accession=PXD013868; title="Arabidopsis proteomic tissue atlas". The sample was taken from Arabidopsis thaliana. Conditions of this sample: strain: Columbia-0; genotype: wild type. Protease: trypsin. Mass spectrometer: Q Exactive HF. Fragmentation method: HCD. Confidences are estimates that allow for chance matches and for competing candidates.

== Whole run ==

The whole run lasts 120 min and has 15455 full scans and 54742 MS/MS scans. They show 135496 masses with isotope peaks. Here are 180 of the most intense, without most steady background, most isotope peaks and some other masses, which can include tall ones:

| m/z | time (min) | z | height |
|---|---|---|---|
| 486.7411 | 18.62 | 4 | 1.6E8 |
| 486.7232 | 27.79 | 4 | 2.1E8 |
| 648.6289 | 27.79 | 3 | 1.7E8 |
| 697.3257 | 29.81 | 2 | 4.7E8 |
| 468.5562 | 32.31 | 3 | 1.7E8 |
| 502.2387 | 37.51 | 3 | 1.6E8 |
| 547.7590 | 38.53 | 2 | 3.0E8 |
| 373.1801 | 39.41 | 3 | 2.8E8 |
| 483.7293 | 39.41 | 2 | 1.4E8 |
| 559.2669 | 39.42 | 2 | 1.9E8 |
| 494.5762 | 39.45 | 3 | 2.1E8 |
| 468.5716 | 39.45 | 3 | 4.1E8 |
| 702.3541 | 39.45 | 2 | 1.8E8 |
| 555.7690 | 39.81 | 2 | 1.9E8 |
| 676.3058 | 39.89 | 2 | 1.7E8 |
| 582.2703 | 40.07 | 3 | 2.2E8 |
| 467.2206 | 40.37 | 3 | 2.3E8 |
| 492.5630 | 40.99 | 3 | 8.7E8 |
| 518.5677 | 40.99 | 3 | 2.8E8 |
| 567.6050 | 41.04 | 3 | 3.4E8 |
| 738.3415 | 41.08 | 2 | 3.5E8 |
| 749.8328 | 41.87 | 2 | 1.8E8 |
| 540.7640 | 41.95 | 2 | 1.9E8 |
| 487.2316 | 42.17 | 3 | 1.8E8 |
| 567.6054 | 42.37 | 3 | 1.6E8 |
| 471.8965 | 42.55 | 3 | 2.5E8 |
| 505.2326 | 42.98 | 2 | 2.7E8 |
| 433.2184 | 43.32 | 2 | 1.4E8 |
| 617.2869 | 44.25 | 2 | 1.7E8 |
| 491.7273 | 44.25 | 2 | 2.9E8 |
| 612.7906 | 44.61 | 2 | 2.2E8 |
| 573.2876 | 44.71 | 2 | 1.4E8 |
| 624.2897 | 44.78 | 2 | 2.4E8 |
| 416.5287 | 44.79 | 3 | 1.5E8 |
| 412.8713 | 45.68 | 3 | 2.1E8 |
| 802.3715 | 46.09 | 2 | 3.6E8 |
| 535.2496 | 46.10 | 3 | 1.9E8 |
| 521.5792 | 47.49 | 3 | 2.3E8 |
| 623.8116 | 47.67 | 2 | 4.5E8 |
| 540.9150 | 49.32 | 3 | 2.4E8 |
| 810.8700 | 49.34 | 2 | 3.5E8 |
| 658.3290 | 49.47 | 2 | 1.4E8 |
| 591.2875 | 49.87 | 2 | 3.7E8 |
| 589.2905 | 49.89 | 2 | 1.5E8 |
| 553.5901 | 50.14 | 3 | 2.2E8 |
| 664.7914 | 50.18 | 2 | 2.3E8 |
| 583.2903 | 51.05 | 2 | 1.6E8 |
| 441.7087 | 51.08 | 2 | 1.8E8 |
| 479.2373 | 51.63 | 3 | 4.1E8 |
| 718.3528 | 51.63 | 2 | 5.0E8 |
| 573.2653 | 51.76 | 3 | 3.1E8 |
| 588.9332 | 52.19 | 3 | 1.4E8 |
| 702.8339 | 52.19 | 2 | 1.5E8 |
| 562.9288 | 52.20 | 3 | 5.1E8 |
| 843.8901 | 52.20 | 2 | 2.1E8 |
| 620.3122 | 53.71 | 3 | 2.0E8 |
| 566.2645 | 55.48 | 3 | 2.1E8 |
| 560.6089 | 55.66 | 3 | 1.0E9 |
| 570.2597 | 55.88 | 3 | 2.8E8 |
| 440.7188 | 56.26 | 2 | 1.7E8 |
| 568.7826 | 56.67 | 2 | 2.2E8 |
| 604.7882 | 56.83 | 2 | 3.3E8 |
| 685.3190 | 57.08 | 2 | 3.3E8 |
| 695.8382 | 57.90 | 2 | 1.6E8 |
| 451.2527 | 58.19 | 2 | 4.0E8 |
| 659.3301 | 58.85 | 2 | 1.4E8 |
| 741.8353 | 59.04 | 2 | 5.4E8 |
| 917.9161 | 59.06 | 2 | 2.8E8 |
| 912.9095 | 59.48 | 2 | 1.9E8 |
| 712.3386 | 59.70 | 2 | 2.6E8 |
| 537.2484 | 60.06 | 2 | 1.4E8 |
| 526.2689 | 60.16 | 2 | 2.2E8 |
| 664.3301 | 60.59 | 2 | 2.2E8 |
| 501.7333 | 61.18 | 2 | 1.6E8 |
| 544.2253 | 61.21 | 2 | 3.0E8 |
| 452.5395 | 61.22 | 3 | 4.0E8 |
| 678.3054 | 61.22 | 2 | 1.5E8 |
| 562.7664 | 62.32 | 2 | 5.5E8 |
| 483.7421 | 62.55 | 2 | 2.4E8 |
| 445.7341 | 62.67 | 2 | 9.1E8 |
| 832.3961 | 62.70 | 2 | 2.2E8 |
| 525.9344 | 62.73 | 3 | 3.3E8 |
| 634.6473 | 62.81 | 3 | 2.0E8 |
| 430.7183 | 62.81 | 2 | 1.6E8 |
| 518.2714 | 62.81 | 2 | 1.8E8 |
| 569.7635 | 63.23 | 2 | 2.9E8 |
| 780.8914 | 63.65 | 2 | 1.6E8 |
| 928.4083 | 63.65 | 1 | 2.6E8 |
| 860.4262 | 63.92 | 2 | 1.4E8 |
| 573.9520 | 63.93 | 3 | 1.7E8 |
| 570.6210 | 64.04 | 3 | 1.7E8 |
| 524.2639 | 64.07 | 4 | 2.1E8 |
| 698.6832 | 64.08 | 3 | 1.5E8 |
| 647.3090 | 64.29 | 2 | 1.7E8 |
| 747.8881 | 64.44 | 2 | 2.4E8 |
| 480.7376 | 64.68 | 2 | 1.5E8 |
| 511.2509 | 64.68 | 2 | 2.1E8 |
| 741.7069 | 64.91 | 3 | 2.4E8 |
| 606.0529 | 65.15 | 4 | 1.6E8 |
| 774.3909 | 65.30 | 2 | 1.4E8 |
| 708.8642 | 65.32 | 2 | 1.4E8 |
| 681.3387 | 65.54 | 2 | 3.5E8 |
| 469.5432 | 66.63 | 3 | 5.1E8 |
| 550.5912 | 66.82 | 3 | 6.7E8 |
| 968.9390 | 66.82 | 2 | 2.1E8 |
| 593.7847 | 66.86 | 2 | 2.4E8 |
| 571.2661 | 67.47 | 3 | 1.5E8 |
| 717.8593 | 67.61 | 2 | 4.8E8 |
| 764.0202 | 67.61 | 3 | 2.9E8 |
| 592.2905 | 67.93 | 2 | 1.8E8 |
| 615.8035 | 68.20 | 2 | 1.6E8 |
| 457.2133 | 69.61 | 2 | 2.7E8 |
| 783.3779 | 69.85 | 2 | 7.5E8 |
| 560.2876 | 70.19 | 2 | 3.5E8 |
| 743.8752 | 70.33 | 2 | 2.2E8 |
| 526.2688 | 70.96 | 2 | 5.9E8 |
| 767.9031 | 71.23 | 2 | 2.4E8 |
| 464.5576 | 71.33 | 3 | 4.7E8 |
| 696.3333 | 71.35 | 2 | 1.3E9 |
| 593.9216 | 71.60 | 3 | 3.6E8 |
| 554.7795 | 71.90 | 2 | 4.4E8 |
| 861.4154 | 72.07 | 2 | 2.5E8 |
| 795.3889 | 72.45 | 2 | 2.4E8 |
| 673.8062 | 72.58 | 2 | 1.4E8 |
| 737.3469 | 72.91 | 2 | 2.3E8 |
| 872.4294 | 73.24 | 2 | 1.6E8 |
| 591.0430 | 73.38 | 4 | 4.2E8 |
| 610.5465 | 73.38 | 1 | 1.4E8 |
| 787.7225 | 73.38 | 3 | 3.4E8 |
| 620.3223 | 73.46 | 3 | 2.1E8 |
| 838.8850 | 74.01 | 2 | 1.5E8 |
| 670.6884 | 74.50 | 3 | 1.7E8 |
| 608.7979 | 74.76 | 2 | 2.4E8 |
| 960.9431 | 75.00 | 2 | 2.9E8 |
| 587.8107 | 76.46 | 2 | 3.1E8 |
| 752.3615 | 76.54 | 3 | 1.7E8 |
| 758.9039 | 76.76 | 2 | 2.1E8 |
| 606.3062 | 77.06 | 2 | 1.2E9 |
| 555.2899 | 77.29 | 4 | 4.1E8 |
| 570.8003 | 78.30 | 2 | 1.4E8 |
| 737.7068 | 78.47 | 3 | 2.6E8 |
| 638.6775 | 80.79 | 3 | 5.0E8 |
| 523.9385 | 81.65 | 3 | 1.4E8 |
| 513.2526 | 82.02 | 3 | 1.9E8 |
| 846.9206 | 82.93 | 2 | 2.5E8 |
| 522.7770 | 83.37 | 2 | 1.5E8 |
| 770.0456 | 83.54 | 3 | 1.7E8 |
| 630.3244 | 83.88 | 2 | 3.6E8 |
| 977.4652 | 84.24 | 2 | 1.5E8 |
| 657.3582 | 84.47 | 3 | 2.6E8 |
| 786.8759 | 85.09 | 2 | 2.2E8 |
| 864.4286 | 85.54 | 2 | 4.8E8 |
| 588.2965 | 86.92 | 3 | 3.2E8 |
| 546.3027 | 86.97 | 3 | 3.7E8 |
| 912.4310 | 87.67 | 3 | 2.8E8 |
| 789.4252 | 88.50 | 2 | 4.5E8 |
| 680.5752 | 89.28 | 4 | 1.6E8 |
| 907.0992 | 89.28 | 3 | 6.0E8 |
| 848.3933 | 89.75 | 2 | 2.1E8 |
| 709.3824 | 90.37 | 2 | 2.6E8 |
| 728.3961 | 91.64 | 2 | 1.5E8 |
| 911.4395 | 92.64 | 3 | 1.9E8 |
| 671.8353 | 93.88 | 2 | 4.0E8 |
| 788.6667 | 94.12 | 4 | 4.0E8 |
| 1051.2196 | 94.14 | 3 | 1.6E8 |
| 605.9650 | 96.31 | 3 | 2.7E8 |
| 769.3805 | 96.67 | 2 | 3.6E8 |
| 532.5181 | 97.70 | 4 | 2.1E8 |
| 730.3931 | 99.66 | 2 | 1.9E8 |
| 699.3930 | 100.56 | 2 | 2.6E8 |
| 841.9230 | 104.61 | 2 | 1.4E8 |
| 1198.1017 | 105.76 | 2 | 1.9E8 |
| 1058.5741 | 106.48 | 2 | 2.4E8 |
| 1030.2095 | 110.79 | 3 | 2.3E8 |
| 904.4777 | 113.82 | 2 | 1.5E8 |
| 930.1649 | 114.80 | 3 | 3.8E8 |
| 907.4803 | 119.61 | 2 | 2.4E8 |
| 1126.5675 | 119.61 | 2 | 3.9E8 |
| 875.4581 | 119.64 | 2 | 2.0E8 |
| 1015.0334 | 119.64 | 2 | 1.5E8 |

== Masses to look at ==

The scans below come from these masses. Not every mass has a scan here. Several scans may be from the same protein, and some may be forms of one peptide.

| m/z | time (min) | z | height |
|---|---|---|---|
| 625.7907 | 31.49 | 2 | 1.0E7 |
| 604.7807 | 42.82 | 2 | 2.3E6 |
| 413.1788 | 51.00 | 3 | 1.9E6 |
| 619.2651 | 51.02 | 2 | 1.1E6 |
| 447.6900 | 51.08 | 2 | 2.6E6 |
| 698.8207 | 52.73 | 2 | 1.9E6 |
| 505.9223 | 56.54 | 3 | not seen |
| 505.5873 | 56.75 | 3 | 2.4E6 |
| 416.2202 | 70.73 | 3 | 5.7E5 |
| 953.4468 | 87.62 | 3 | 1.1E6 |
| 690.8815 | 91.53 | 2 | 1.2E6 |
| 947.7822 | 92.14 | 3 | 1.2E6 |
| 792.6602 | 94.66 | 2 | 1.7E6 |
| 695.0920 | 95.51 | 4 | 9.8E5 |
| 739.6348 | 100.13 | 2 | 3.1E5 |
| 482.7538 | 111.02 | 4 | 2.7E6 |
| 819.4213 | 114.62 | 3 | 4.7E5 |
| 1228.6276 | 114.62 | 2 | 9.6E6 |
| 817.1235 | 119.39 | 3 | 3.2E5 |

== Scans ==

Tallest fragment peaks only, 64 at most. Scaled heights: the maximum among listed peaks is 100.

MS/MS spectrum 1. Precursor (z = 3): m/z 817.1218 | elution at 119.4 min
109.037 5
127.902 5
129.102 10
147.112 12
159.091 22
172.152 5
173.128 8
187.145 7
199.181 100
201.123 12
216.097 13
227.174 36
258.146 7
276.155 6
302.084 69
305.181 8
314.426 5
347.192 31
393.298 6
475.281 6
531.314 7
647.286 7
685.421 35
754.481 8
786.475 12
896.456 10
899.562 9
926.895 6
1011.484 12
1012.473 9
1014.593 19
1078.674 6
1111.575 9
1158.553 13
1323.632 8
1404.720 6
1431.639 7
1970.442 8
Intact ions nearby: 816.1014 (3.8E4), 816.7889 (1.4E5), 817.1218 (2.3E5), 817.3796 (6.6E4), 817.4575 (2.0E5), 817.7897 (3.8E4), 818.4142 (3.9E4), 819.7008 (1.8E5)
Ion assignments: 147.112 is y1 +K; 305.181 is y3 +TG; 475.281 is y5 +GL; 685.421 is y7 +PL; 786.475 is y8 +T; 899.562 is y9 +L; 1014.593 is y10 +D; 1111.575 is y21(2+); 227.174 is b2 +LI; 129.102 is y1-18; 201.123 is y4-17(2+); 199.181 is a2; 216.097 is TGG internal; 159.091 is imm(W)
Peptide call: LITGGTDNHLLLWDLTPLGLTGK isolated at M+1 (fairly high, 90%)

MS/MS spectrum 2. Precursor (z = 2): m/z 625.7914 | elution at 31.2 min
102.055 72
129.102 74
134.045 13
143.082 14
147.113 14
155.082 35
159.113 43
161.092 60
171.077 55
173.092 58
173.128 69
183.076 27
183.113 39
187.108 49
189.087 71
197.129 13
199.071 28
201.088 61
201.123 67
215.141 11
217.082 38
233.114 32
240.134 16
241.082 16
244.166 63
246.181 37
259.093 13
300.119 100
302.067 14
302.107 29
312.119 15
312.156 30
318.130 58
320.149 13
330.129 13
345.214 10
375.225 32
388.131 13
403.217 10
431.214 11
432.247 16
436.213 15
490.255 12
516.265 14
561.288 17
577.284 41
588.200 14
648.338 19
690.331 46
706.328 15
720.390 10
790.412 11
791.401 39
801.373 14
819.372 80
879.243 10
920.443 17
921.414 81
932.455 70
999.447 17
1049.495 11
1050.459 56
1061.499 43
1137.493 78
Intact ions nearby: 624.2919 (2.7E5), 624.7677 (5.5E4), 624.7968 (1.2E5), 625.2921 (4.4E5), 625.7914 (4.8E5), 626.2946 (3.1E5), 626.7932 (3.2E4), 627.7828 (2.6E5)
Ion assignments: 246.181 is y2 +KV; 375.225 is y3 +E; 490.255 is y4 +D; 577.284 is y5 +S; 706.328 is y6 +E; 921.414 is y8 +TN; 1050.459 is y9 +E; 1137.493 is y10 +S; 201.123 is b2 +LS; 431.214 is b4 +ET; 183.113 is b2-18; 312.156 is b3-18; 173.128 is a2; 403.217 is a4; 102.055 is imm(E)
Peptide call: LSETNESDEKV (high, 99%)
Probable co-eluting peptide: TSEIEEESTPK (2+), giving 147.113 is y1; 189.087 is b2; 244.166 is y2; 318.130 is b3; 345.214 is y3; 432.247 is y4; 561.288 is y5; 690.331 is y6; 819.372 is y7; 932.455 is y8; 1061.499 is y9

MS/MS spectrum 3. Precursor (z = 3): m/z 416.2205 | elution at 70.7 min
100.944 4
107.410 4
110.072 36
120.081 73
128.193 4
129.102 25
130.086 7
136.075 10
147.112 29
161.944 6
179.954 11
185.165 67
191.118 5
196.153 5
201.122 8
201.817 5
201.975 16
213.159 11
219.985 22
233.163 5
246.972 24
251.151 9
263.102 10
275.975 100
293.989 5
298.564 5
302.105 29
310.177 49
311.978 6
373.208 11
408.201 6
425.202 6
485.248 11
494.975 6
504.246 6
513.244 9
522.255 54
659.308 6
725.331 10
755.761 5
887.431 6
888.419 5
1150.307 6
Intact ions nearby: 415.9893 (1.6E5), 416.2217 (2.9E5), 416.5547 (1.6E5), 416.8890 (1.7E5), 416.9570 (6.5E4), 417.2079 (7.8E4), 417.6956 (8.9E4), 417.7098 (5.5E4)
Ion assignments: 147.112 is y1 +K; 310.177 is y2 +Y; 425.202 is y3 +N(+0.98); 522.255 is y4 +P; 659.308 is y5 +H; 887.431 is y7 +DL; 213.159 is b2 +VI; 129.102 is y1-18; 130.086 is y1-17; 504.246 is y4-18; 185.165 is a2; 251.151 is LH internal; 263.102 is FD internal; 513.244 is FDLH internal; 110.072 is imm(H); 120.081 is imm(F); 136.075 is imm(Y)
Peptide call: VIFDLHPN(+0.98)YK (high, 99%)

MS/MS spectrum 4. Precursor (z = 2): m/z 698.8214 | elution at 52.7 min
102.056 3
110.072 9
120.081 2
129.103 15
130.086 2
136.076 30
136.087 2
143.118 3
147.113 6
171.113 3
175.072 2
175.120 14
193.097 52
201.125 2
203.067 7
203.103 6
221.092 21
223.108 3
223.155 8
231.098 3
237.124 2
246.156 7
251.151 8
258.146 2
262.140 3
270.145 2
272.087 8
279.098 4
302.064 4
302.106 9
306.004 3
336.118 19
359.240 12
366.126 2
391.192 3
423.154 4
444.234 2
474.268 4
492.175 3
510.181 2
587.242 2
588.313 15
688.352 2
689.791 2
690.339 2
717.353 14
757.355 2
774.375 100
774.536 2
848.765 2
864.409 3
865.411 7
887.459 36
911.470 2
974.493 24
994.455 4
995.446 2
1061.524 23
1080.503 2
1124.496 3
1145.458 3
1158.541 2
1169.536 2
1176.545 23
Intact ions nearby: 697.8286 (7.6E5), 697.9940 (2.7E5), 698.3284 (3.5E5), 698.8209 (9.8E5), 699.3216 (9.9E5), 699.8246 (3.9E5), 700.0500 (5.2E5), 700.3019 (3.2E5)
Ion assignments: 175.120 is y1 +R; 246.156 is y2 +A; 359.240 is y3 +L; 474.268 is y4 +D; 588.313 is y5 +N; 717.353 is y6 +E; 774.375 is y7 +G; 887.459 is y8 +L; 444.234 is y8(2+); 974.493 is y9 +S; 1061.524 is y10 +S; 1176.545 is y11 +D; 221.092 is b2 +GY; 336.118 is b3 +D; 423.154 is b4 +S; 510.181 is b5 +S; 757.355 is y7-17; 1158.541 is y11-18; 492.175 is b5-18; 193.097 is a2; 143.118 is LG-28 internal; 171.113 is LG internal; 175.072 is SS internal; 201.125 is SL internal; 203.067 is DS internal; 258.146 is SLG internal; 279.098 is YD internal; 102.056 is imm(E); 136.076 is imm(Y)
Peptide call: GYDSSLGENDLAR (high, 99%)

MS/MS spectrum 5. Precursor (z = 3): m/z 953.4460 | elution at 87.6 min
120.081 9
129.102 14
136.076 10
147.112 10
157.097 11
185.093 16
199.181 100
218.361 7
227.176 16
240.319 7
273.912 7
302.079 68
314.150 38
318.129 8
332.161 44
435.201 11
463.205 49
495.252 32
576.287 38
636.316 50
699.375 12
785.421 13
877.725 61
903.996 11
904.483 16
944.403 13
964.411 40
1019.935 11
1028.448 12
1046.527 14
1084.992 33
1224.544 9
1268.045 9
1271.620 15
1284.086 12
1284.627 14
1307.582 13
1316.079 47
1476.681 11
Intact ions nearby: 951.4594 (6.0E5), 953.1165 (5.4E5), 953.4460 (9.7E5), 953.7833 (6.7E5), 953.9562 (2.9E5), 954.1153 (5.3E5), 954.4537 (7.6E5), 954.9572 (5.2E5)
Ion assignments: 147.112 is y1 +K; 495.252 is y4 +YGQ; 964.411 is y19(2+); 1028.448 is y20(2+) +Q; 1084.992 is y21(2+) +I; 1316.079 is y25(2+); 877.725 is y25(3+); 227.176 is b2 +II; 129.102 is y1-18; 1019.935 is y20-17(2+); 1284.086 is y25-64(2+); 1307.582 is y25-17(2+); 199.181 is a2; 314.150 is PSF-18 internal; 332.161 is PSF internal; 576.287 is PSFMI internal; 120.081 is imm(F); 136.076 is imm(Y)
Peptide call: IIPSFMIQGGDFTHGNGM(+15.99)GGESIYGQK isolated at M+1 (low, 60%); else another sequence or form (low, 40%)

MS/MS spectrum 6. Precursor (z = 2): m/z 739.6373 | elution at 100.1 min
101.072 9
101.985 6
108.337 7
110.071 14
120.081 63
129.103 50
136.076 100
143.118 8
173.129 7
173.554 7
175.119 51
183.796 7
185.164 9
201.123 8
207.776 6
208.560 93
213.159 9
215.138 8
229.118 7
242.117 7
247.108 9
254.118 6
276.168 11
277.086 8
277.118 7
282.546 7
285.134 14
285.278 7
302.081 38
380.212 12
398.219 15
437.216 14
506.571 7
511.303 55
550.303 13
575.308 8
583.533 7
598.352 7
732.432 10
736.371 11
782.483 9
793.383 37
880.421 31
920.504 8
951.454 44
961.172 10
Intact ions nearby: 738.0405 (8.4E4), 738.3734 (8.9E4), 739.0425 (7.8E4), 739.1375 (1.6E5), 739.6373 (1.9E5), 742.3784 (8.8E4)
Ion assignments: no ion series assigned
Peptide call: no confident match

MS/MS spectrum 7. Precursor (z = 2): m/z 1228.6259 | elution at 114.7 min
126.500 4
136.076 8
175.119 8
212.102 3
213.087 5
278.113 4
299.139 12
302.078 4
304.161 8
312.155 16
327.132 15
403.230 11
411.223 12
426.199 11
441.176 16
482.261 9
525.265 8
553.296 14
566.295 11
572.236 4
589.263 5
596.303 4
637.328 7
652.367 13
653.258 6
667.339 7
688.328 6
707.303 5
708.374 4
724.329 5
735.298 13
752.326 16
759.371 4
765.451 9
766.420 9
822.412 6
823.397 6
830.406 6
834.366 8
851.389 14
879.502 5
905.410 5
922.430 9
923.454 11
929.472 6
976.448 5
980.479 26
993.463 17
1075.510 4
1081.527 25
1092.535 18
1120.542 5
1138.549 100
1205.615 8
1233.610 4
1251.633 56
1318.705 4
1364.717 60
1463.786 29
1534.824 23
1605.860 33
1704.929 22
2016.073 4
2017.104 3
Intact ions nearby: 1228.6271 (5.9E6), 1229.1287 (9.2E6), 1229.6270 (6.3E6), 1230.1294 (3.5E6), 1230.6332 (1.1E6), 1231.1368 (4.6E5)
Ion assignments: 175.119 is y1 +R; 304.161 is y2 +E; 403.230 is y3 +V; 566.295 is y4 +Y; 637.328 is y5 +A; 708.374 is y6 +A; 822.412 is y7 +N; 923.454 is y8 +T; 980.479 is y9 +G; 1081.527 is y10 +T; 1138.549 is y11 +G; 1251.633 is y12 +L; 1364.717 is y13 +I; 1463.786 is y14 +V; 1534.824 is y15 +A; 1605.860 is y16 +A; 1704.929 is y17 +V; 2016.073 is y20 +PDV; 327.132 is b2 +YY; 441.176 is b3 +N; 653.258 is b5 +PD; 752.326 is b6 +V; 851.389 is b7 +V; 922.430 is b8 +A; 993.463 is b9 +A; 1092.535 is b10 +V; 1205.615 is b11 +I; 1318.705 is b12 +L; 1120.542 is y11-18; 1233.610 is y12-18; 735.298 is b6-17; 834.366 is b7-17; 905.410 is b8-17; 976.448 is b9-17; 1075.510 is b10-17; 299.139 is a2; 724.329 is a6; 823.397 is a7; 212.102 is NP internal; 213.087 is PD internal; 278.113 is YN internal; 312.155 is PDV internal; 411.223 is PDVV internal; 426.199 is NPDV internal; 482.261 is PDVVA internal; 553.296 is PDVVAA internal; 136.076 is imm(Y)
Peptide call: YYNPDVVAAVILGTGTNAAYVER (high, 99%)

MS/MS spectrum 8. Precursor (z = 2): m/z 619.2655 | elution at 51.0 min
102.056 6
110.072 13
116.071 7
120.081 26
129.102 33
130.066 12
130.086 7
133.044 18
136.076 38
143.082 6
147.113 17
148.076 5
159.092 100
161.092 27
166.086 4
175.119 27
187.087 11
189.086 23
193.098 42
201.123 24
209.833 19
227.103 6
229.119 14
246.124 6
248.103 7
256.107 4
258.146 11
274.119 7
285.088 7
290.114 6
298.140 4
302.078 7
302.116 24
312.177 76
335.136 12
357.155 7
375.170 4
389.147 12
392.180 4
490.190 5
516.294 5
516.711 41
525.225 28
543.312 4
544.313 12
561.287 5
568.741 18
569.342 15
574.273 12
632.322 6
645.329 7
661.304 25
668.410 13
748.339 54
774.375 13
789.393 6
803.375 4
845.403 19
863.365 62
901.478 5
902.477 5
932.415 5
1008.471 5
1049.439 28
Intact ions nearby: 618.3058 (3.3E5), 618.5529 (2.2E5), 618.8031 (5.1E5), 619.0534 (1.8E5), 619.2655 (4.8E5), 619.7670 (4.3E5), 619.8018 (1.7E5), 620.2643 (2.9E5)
Ion assignments: 175.119 is y1 +R; 312.177 is y2 +H; 574.273 is y4 +FD; 661.304 is y5 +S; 748.339 is y6 +S; 863.365 is y7 +D; 1049.439 is y8 +W; 525.225 is y8(2+); 568.741 is y9(2+) +S; 189.086 is b2 +TS; 490.190 is b4 +WD; 516.711 is y8-17(2+); 357.155 is b3-18; 161.092 is a2; 246.124 is SW-28 internal; 256.107 is SW-18 internal; 274.119 is SW internal; 302.116 is WD internal; 389.147 is SWD internal; 110.072 is imm(H); 120.081 is imm(F); 159.092 is imm(W)
Peptide call: TSWDSSFDHR (high, 99%)

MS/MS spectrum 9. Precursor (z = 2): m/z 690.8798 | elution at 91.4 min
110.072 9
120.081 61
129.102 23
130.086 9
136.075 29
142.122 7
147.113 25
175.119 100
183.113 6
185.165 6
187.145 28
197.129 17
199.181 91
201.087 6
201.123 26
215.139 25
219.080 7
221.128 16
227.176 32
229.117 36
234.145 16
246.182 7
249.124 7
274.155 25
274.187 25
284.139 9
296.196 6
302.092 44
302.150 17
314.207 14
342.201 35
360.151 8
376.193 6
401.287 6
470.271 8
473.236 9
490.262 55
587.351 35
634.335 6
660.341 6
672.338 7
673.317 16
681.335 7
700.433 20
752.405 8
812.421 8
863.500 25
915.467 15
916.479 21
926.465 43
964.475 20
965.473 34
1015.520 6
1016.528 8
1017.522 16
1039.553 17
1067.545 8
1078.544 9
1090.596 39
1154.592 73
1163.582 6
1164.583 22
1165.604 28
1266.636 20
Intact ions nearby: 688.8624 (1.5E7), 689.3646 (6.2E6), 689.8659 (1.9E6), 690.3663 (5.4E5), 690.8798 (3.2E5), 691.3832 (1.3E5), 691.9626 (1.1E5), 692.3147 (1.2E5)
Ion assignments: 175.119 is y1 +R; 401.287 is y3 +IL; 587.351 is y5 +GE; 700.433 is y6 +L; 863.500 is y7 +Y; 1067.545 is y9 +GM(+15.99); 1154.592 is y10 +S; 634.335 is y11(2+) +I; 227.176 is b2 +II; 314.207 is b3 +S; 681.335 is b6 +GM(+15.99)Y; 1090.596 is y10-64; 296.196 is b3-18; 916.479 is b9-64; 199.181 is a2; 136.075 is imm(Y)
Peptide call: IISGM(+15.99)YLGEILR (high, 99%)

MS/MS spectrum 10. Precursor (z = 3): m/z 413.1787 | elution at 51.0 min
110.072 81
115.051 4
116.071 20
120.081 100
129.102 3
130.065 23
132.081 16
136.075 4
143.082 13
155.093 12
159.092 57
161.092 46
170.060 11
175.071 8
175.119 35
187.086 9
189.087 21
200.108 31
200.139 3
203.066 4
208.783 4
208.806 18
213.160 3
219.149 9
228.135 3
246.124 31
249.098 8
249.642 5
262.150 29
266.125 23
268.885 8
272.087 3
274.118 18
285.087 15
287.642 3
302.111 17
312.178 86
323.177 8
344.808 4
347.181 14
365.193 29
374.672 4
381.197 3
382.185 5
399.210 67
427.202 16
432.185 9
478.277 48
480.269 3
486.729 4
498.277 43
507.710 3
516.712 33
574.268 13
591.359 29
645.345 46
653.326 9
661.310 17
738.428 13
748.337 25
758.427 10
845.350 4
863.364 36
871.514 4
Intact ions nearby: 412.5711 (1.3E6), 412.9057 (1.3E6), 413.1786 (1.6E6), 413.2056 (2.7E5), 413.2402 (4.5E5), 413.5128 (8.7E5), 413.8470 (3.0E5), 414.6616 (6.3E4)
Same neutral mass as scan 8, at another charge and at about the same time. Recurring here: that scan's b2, y1, y2, y4, y5, y6 and y7.
Ion assignments: 175.119 is y1 +R; 312.178 is y2 +H; 427.202 is y3 +D; 574.268 is y4 +F; 287.642 is y4(2+); 661.310 is y5 +S; 748.337 is y6 +S; 374.672 is y6(2+); 863.364 is y7 +D; 432.185 is y7(2+); 189.087 is b2 +TS; 845.350 is y7-18; 516.712 is y8-17(2+); 161.092 is a2; 175.071 is SS internal; 203.066 is DS internal; 246.124 is SW-28 internal; 274.118 is SW internal; 302.111 is WD internal; 110.072 is imm(H); 120.081 is imm(F); 159.092 is imm(W)
Peptide call: TSWDSSFDHR (high, 99%)
Probable co-eluting peptide: HQVLIFVHSR (3+), giving 262.150 is y2; 266.125 is b2; 365.193 is b3; 399.210 is y3; 478.277 is b4; 498.277 is y4; 591.359 is b5; 645.345 is y5; 738.428 is b6; 758.427 is y6; 871.514 is y7

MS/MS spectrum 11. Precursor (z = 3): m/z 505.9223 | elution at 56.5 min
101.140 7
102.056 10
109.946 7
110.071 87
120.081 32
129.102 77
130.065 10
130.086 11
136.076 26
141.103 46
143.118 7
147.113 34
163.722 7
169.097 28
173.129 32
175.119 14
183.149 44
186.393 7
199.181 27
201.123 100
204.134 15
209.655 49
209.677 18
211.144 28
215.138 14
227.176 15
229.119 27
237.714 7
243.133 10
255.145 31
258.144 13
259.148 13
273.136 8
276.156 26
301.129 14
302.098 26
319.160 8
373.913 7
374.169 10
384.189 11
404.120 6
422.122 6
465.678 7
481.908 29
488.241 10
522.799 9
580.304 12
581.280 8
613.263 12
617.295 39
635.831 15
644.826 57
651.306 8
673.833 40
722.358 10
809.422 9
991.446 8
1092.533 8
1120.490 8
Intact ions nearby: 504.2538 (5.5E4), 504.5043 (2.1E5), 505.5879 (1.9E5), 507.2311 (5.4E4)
Ion assignments: 255.145 is y2 +HV; 384.189 is y3 +E; 613.263 is y5 +ND; 991.446 is y8 +SYK; 1120.490 is y9 +E; 617.295 is y10(2+) +L; 673.833 is y11(2+) +L; 722.358 is y12(2+) +P; 481.908 is y12(3+); 169.097 is b2 +AP; 141.103 is a2; 102.056 is imm(E); 110.071 is imm(H); 136.076 is imm(Y)
Peptide call: APLLESYKNDEHV isolated at M+1 (high, 99%)

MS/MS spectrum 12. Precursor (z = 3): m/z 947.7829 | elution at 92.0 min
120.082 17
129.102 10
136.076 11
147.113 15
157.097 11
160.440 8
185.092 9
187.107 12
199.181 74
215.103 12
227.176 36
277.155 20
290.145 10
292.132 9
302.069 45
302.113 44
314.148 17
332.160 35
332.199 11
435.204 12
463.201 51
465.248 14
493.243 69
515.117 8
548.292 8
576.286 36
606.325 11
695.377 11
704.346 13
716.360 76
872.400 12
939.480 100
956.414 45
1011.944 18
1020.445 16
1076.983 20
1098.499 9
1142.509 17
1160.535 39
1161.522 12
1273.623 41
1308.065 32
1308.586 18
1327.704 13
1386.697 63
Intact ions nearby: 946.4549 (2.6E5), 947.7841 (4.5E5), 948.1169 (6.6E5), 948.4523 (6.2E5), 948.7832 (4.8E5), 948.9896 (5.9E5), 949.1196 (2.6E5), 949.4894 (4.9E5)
Ion assignments: 147.113 is y1 +K; 332.199 is y3 +GQ; 695.377 is y6 +SIY; 956.414 is y19(2+); 1020.445 is y20(2+) +Q; 1076.983 is y21(2+) +I; 1142.509 is y22(2+) +M; 1308.065 is y25(2+) +PSF; 227.176 is b2 +II; 129.102 is y1-18; 1011.944 is y20-17(2+); 199.181 is a2; 314.148 is PSF-18 internal; 332.160 is PSF internal; 463.201 is PSFM internal; 576.286 is PSFMI internal; 704.346 is PSFMIQ internal; 120.082 is imm(F); 136.076 is imm(Y)
Peptide call: IIPSFMIQGGDFTHGNGMGGESIYGQK (fairly high, 90%)

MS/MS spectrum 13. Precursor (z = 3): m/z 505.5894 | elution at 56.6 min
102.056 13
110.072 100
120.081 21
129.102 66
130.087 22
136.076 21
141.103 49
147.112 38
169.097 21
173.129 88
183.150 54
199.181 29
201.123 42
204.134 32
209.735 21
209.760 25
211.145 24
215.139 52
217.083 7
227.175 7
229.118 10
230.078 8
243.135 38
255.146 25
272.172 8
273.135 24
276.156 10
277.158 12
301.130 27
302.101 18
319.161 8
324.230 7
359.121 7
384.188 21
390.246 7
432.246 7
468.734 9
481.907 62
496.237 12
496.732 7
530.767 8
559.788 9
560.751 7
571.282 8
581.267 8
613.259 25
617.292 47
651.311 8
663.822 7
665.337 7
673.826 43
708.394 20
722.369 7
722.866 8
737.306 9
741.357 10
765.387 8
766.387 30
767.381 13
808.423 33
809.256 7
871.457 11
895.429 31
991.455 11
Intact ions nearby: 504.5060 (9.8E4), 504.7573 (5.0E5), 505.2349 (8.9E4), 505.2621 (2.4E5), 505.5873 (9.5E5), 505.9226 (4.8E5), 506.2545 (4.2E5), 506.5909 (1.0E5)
Ion assignments: 255.146 is y2 +HV; 384.188 is y3 +E; 613.259 is y5 +ND; 741.357 is y6 +K; 991.455 is y8 +SY; 496.237 is y8(2+); 560.751 is y9(2+) +E; 617.292 is y10(2+) +L; 673.826 is y11(2+) +L; 722.369 is y12(2+) +P; 481.907 is y12(3+); 169.097 is b2 +AP; 141.103 is a2; 324.230 is PLL internal; 359.121 is NDE internal; 102.056 is imm(E); 110.072 is imm(H); 136.076 is imm(Y); 722.866 is y12(2+) M+1
Peptide call: APLLESYKNDEHV (high, 99%)

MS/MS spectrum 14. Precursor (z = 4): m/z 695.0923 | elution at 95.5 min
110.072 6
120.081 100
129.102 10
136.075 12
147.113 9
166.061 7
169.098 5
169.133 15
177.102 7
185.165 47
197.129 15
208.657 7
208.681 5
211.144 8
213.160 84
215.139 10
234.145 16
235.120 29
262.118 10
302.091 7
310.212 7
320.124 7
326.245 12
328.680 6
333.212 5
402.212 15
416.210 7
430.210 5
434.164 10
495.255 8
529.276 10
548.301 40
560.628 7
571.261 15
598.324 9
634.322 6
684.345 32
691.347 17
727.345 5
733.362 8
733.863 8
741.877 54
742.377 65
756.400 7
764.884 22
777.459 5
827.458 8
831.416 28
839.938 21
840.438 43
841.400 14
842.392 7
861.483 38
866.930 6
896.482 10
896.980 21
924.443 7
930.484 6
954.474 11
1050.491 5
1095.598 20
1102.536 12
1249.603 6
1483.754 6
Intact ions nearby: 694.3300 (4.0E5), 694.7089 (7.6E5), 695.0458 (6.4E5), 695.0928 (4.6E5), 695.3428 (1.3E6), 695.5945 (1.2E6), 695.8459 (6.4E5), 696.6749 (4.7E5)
Ion assignments: 147.113 is y1 +K; 234.145 is y2 +S; 333.212 is y3 +V; 861.483 is y8; 1095.598 is y10 +PH; 548.301 is y10(2+); 634.322 is y12(2+) +GD; 691.347 is y13(2+) +N; 764.884 is y14(2+) +F; 866.930 is y16(2+) +GF; 924.443 is y17(2+) +D; 571.261 is b5; 684.345 is b6 +I; 831.416 is b7 +F; 416.210 is b7(2+); 930.484 is b8 +V; 1102.536 is b10 +DG; 1249.603 is b11 +F; 129.102 is y1-18; 215.139 is y4-17(2+); 320.124 is DGF internal; 434.164 is FNGD internal; 529.276 is PGNFL internal; 110.072 is imm(H); 120.081 is imm(F); 136.075 is imm(Y)
Peptide call: AYAHQIFVDGFFNGDPHPGNFLVSK (high, 99%)

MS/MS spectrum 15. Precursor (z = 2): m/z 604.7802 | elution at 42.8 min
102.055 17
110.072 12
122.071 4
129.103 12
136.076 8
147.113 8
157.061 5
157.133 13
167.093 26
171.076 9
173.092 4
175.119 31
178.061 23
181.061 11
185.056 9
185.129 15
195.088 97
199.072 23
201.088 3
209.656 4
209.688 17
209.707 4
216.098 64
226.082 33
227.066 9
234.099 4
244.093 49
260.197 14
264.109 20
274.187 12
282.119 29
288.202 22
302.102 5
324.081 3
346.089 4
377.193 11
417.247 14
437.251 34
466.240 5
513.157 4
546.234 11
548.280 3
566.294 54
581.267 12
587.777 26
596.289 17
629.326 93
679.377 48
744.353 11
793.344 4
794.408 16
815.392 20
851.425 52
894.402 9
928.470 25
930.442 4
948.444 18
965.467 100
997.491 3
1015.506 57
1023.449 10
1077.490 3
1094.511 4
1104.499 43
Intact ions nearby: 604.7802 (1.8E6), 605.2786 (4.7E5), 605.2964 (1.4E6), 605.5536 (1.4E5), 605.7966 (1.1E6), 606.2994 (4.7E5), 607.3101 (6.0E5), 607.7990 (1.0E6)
Ion assignments: 175.119 is y1 +R; 274.187 is y2 +V; 437.251 is y3 +Y; 566.294 is y4 +E; 679.377 is y5 +I; 794.408 is y6 +D; 851.425 is y7 +G; 965.467 is y8 +N; 1094.511 is y9 +E; 244.093 is b2 +NE; 548.280 is y4-18; 948.444 is y8-17; 1077.490 is y9-17; 226.082 is b2-18; 227.066 is b2-17; 513.157 is b5-17; 216.098 is a2; 102.055 is imm(E); 136.076 is imm(Y)
Peptide call: NENGDIEYVR (high, 99%)
Probable co-eluting peptide: GHSLADPDELR (2+), giving 195.088 is b2; 282.119 is b3; 288.202 is y2; 417.247 is y3; 466.240 is b5; 581.267 is b6; 629.326 is y5; 744.353 is y6; 793.344 is b8; 815.392 is y7; 928.470 is y8; 1015.506 is y9

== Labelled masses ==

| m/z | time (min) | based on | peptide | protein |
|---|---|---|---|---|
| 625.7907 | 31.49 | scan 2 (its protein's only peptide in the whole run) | LSETNESDEKV | URGT4 (rests on one peptide) |
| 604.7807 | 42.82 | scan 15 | NENGDIEYVR | MCM2 |
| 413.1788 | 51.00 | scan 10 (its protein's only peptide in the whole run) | TSWDSSFDHR | Uncharacterized protein (A0A178WAX0) (rests on one peptide) |
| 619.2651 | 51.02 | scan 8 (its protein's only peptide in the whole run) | TSWDSSFDHR | Uncharacterized protein (A0A178WAX0) (rests on one peptide) |
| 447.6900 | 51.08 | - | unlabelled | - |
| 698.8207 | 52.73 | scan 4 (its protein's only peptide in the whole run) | GYDSSLGENDLAR | Gb|AAF69708.1 (Q9FLI6) (rests on one peptide) |
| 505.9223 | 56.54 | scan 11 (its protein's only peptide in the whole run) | APLLESYKNDEHV isolated at M+1 | At3g28050 (rests on one peptide) |
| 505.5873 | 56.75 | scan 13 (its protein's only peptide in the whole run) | APLLESYKNDEHV | At3g28050 (rests on one peptide) |
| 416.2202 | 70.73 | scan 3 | VIFDLHPN(+0.98)YK | MCM2 |
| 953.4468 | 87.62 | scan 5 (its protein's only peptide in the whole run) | IIPSFMIQGGDFTHGNGM(+15.99)GGESIYGQK isolated at M+1 (uncertain) | CYP19-4, if the peptide is right (rests on one peptide) |
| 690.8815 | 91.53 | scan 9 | IISGM(+15.99)YLGEILR | HXK1 (or a close relative) |
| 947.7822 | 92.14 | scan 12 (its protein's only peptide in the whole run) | IIPSFMIQGGDFTHGNGMGGESIYGQK | CYP19-4 (rests on one peptide) |
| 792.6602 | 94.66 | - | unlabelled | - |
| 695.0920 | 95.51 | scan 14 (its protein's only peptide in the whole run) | AYAHQIFVDGFFNGDPHPGNFLVSK | ABC1 family protein (F4KIJ2) (rests on one peptide) |
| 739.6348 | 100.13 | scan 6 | unlabelled | - |
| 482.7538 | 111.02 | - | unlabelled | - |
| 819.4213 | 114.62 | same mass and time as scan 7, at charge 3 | YYNPDVVAAVILGTGTNAAYVER | HXK1 |
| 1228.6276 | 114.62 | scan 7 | YYNPDVVAAVILGTGTNAAYVER | HXK1 |
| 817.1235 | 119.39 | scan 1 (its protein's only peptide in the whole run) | LITGGTDNHLLLWDLTPLGLTGK isolated at M+1 | SHM6 (rests on one peptide) |

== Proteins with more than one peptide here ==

- Scans 3 and 15: 2 peptides of DNA replication licensing factor MCM2 (MCM2, Q9LPD9). These scans cover residues 234-243 and 292-301 of its 936 residues.
- Scans 7 and 9: 2 peptides of Hexokinase-1 (HXK1, Q42525). These scans cover residues 240-262 and 317-328 of its 496 residues. 1 of the peptides could also come from a close relative.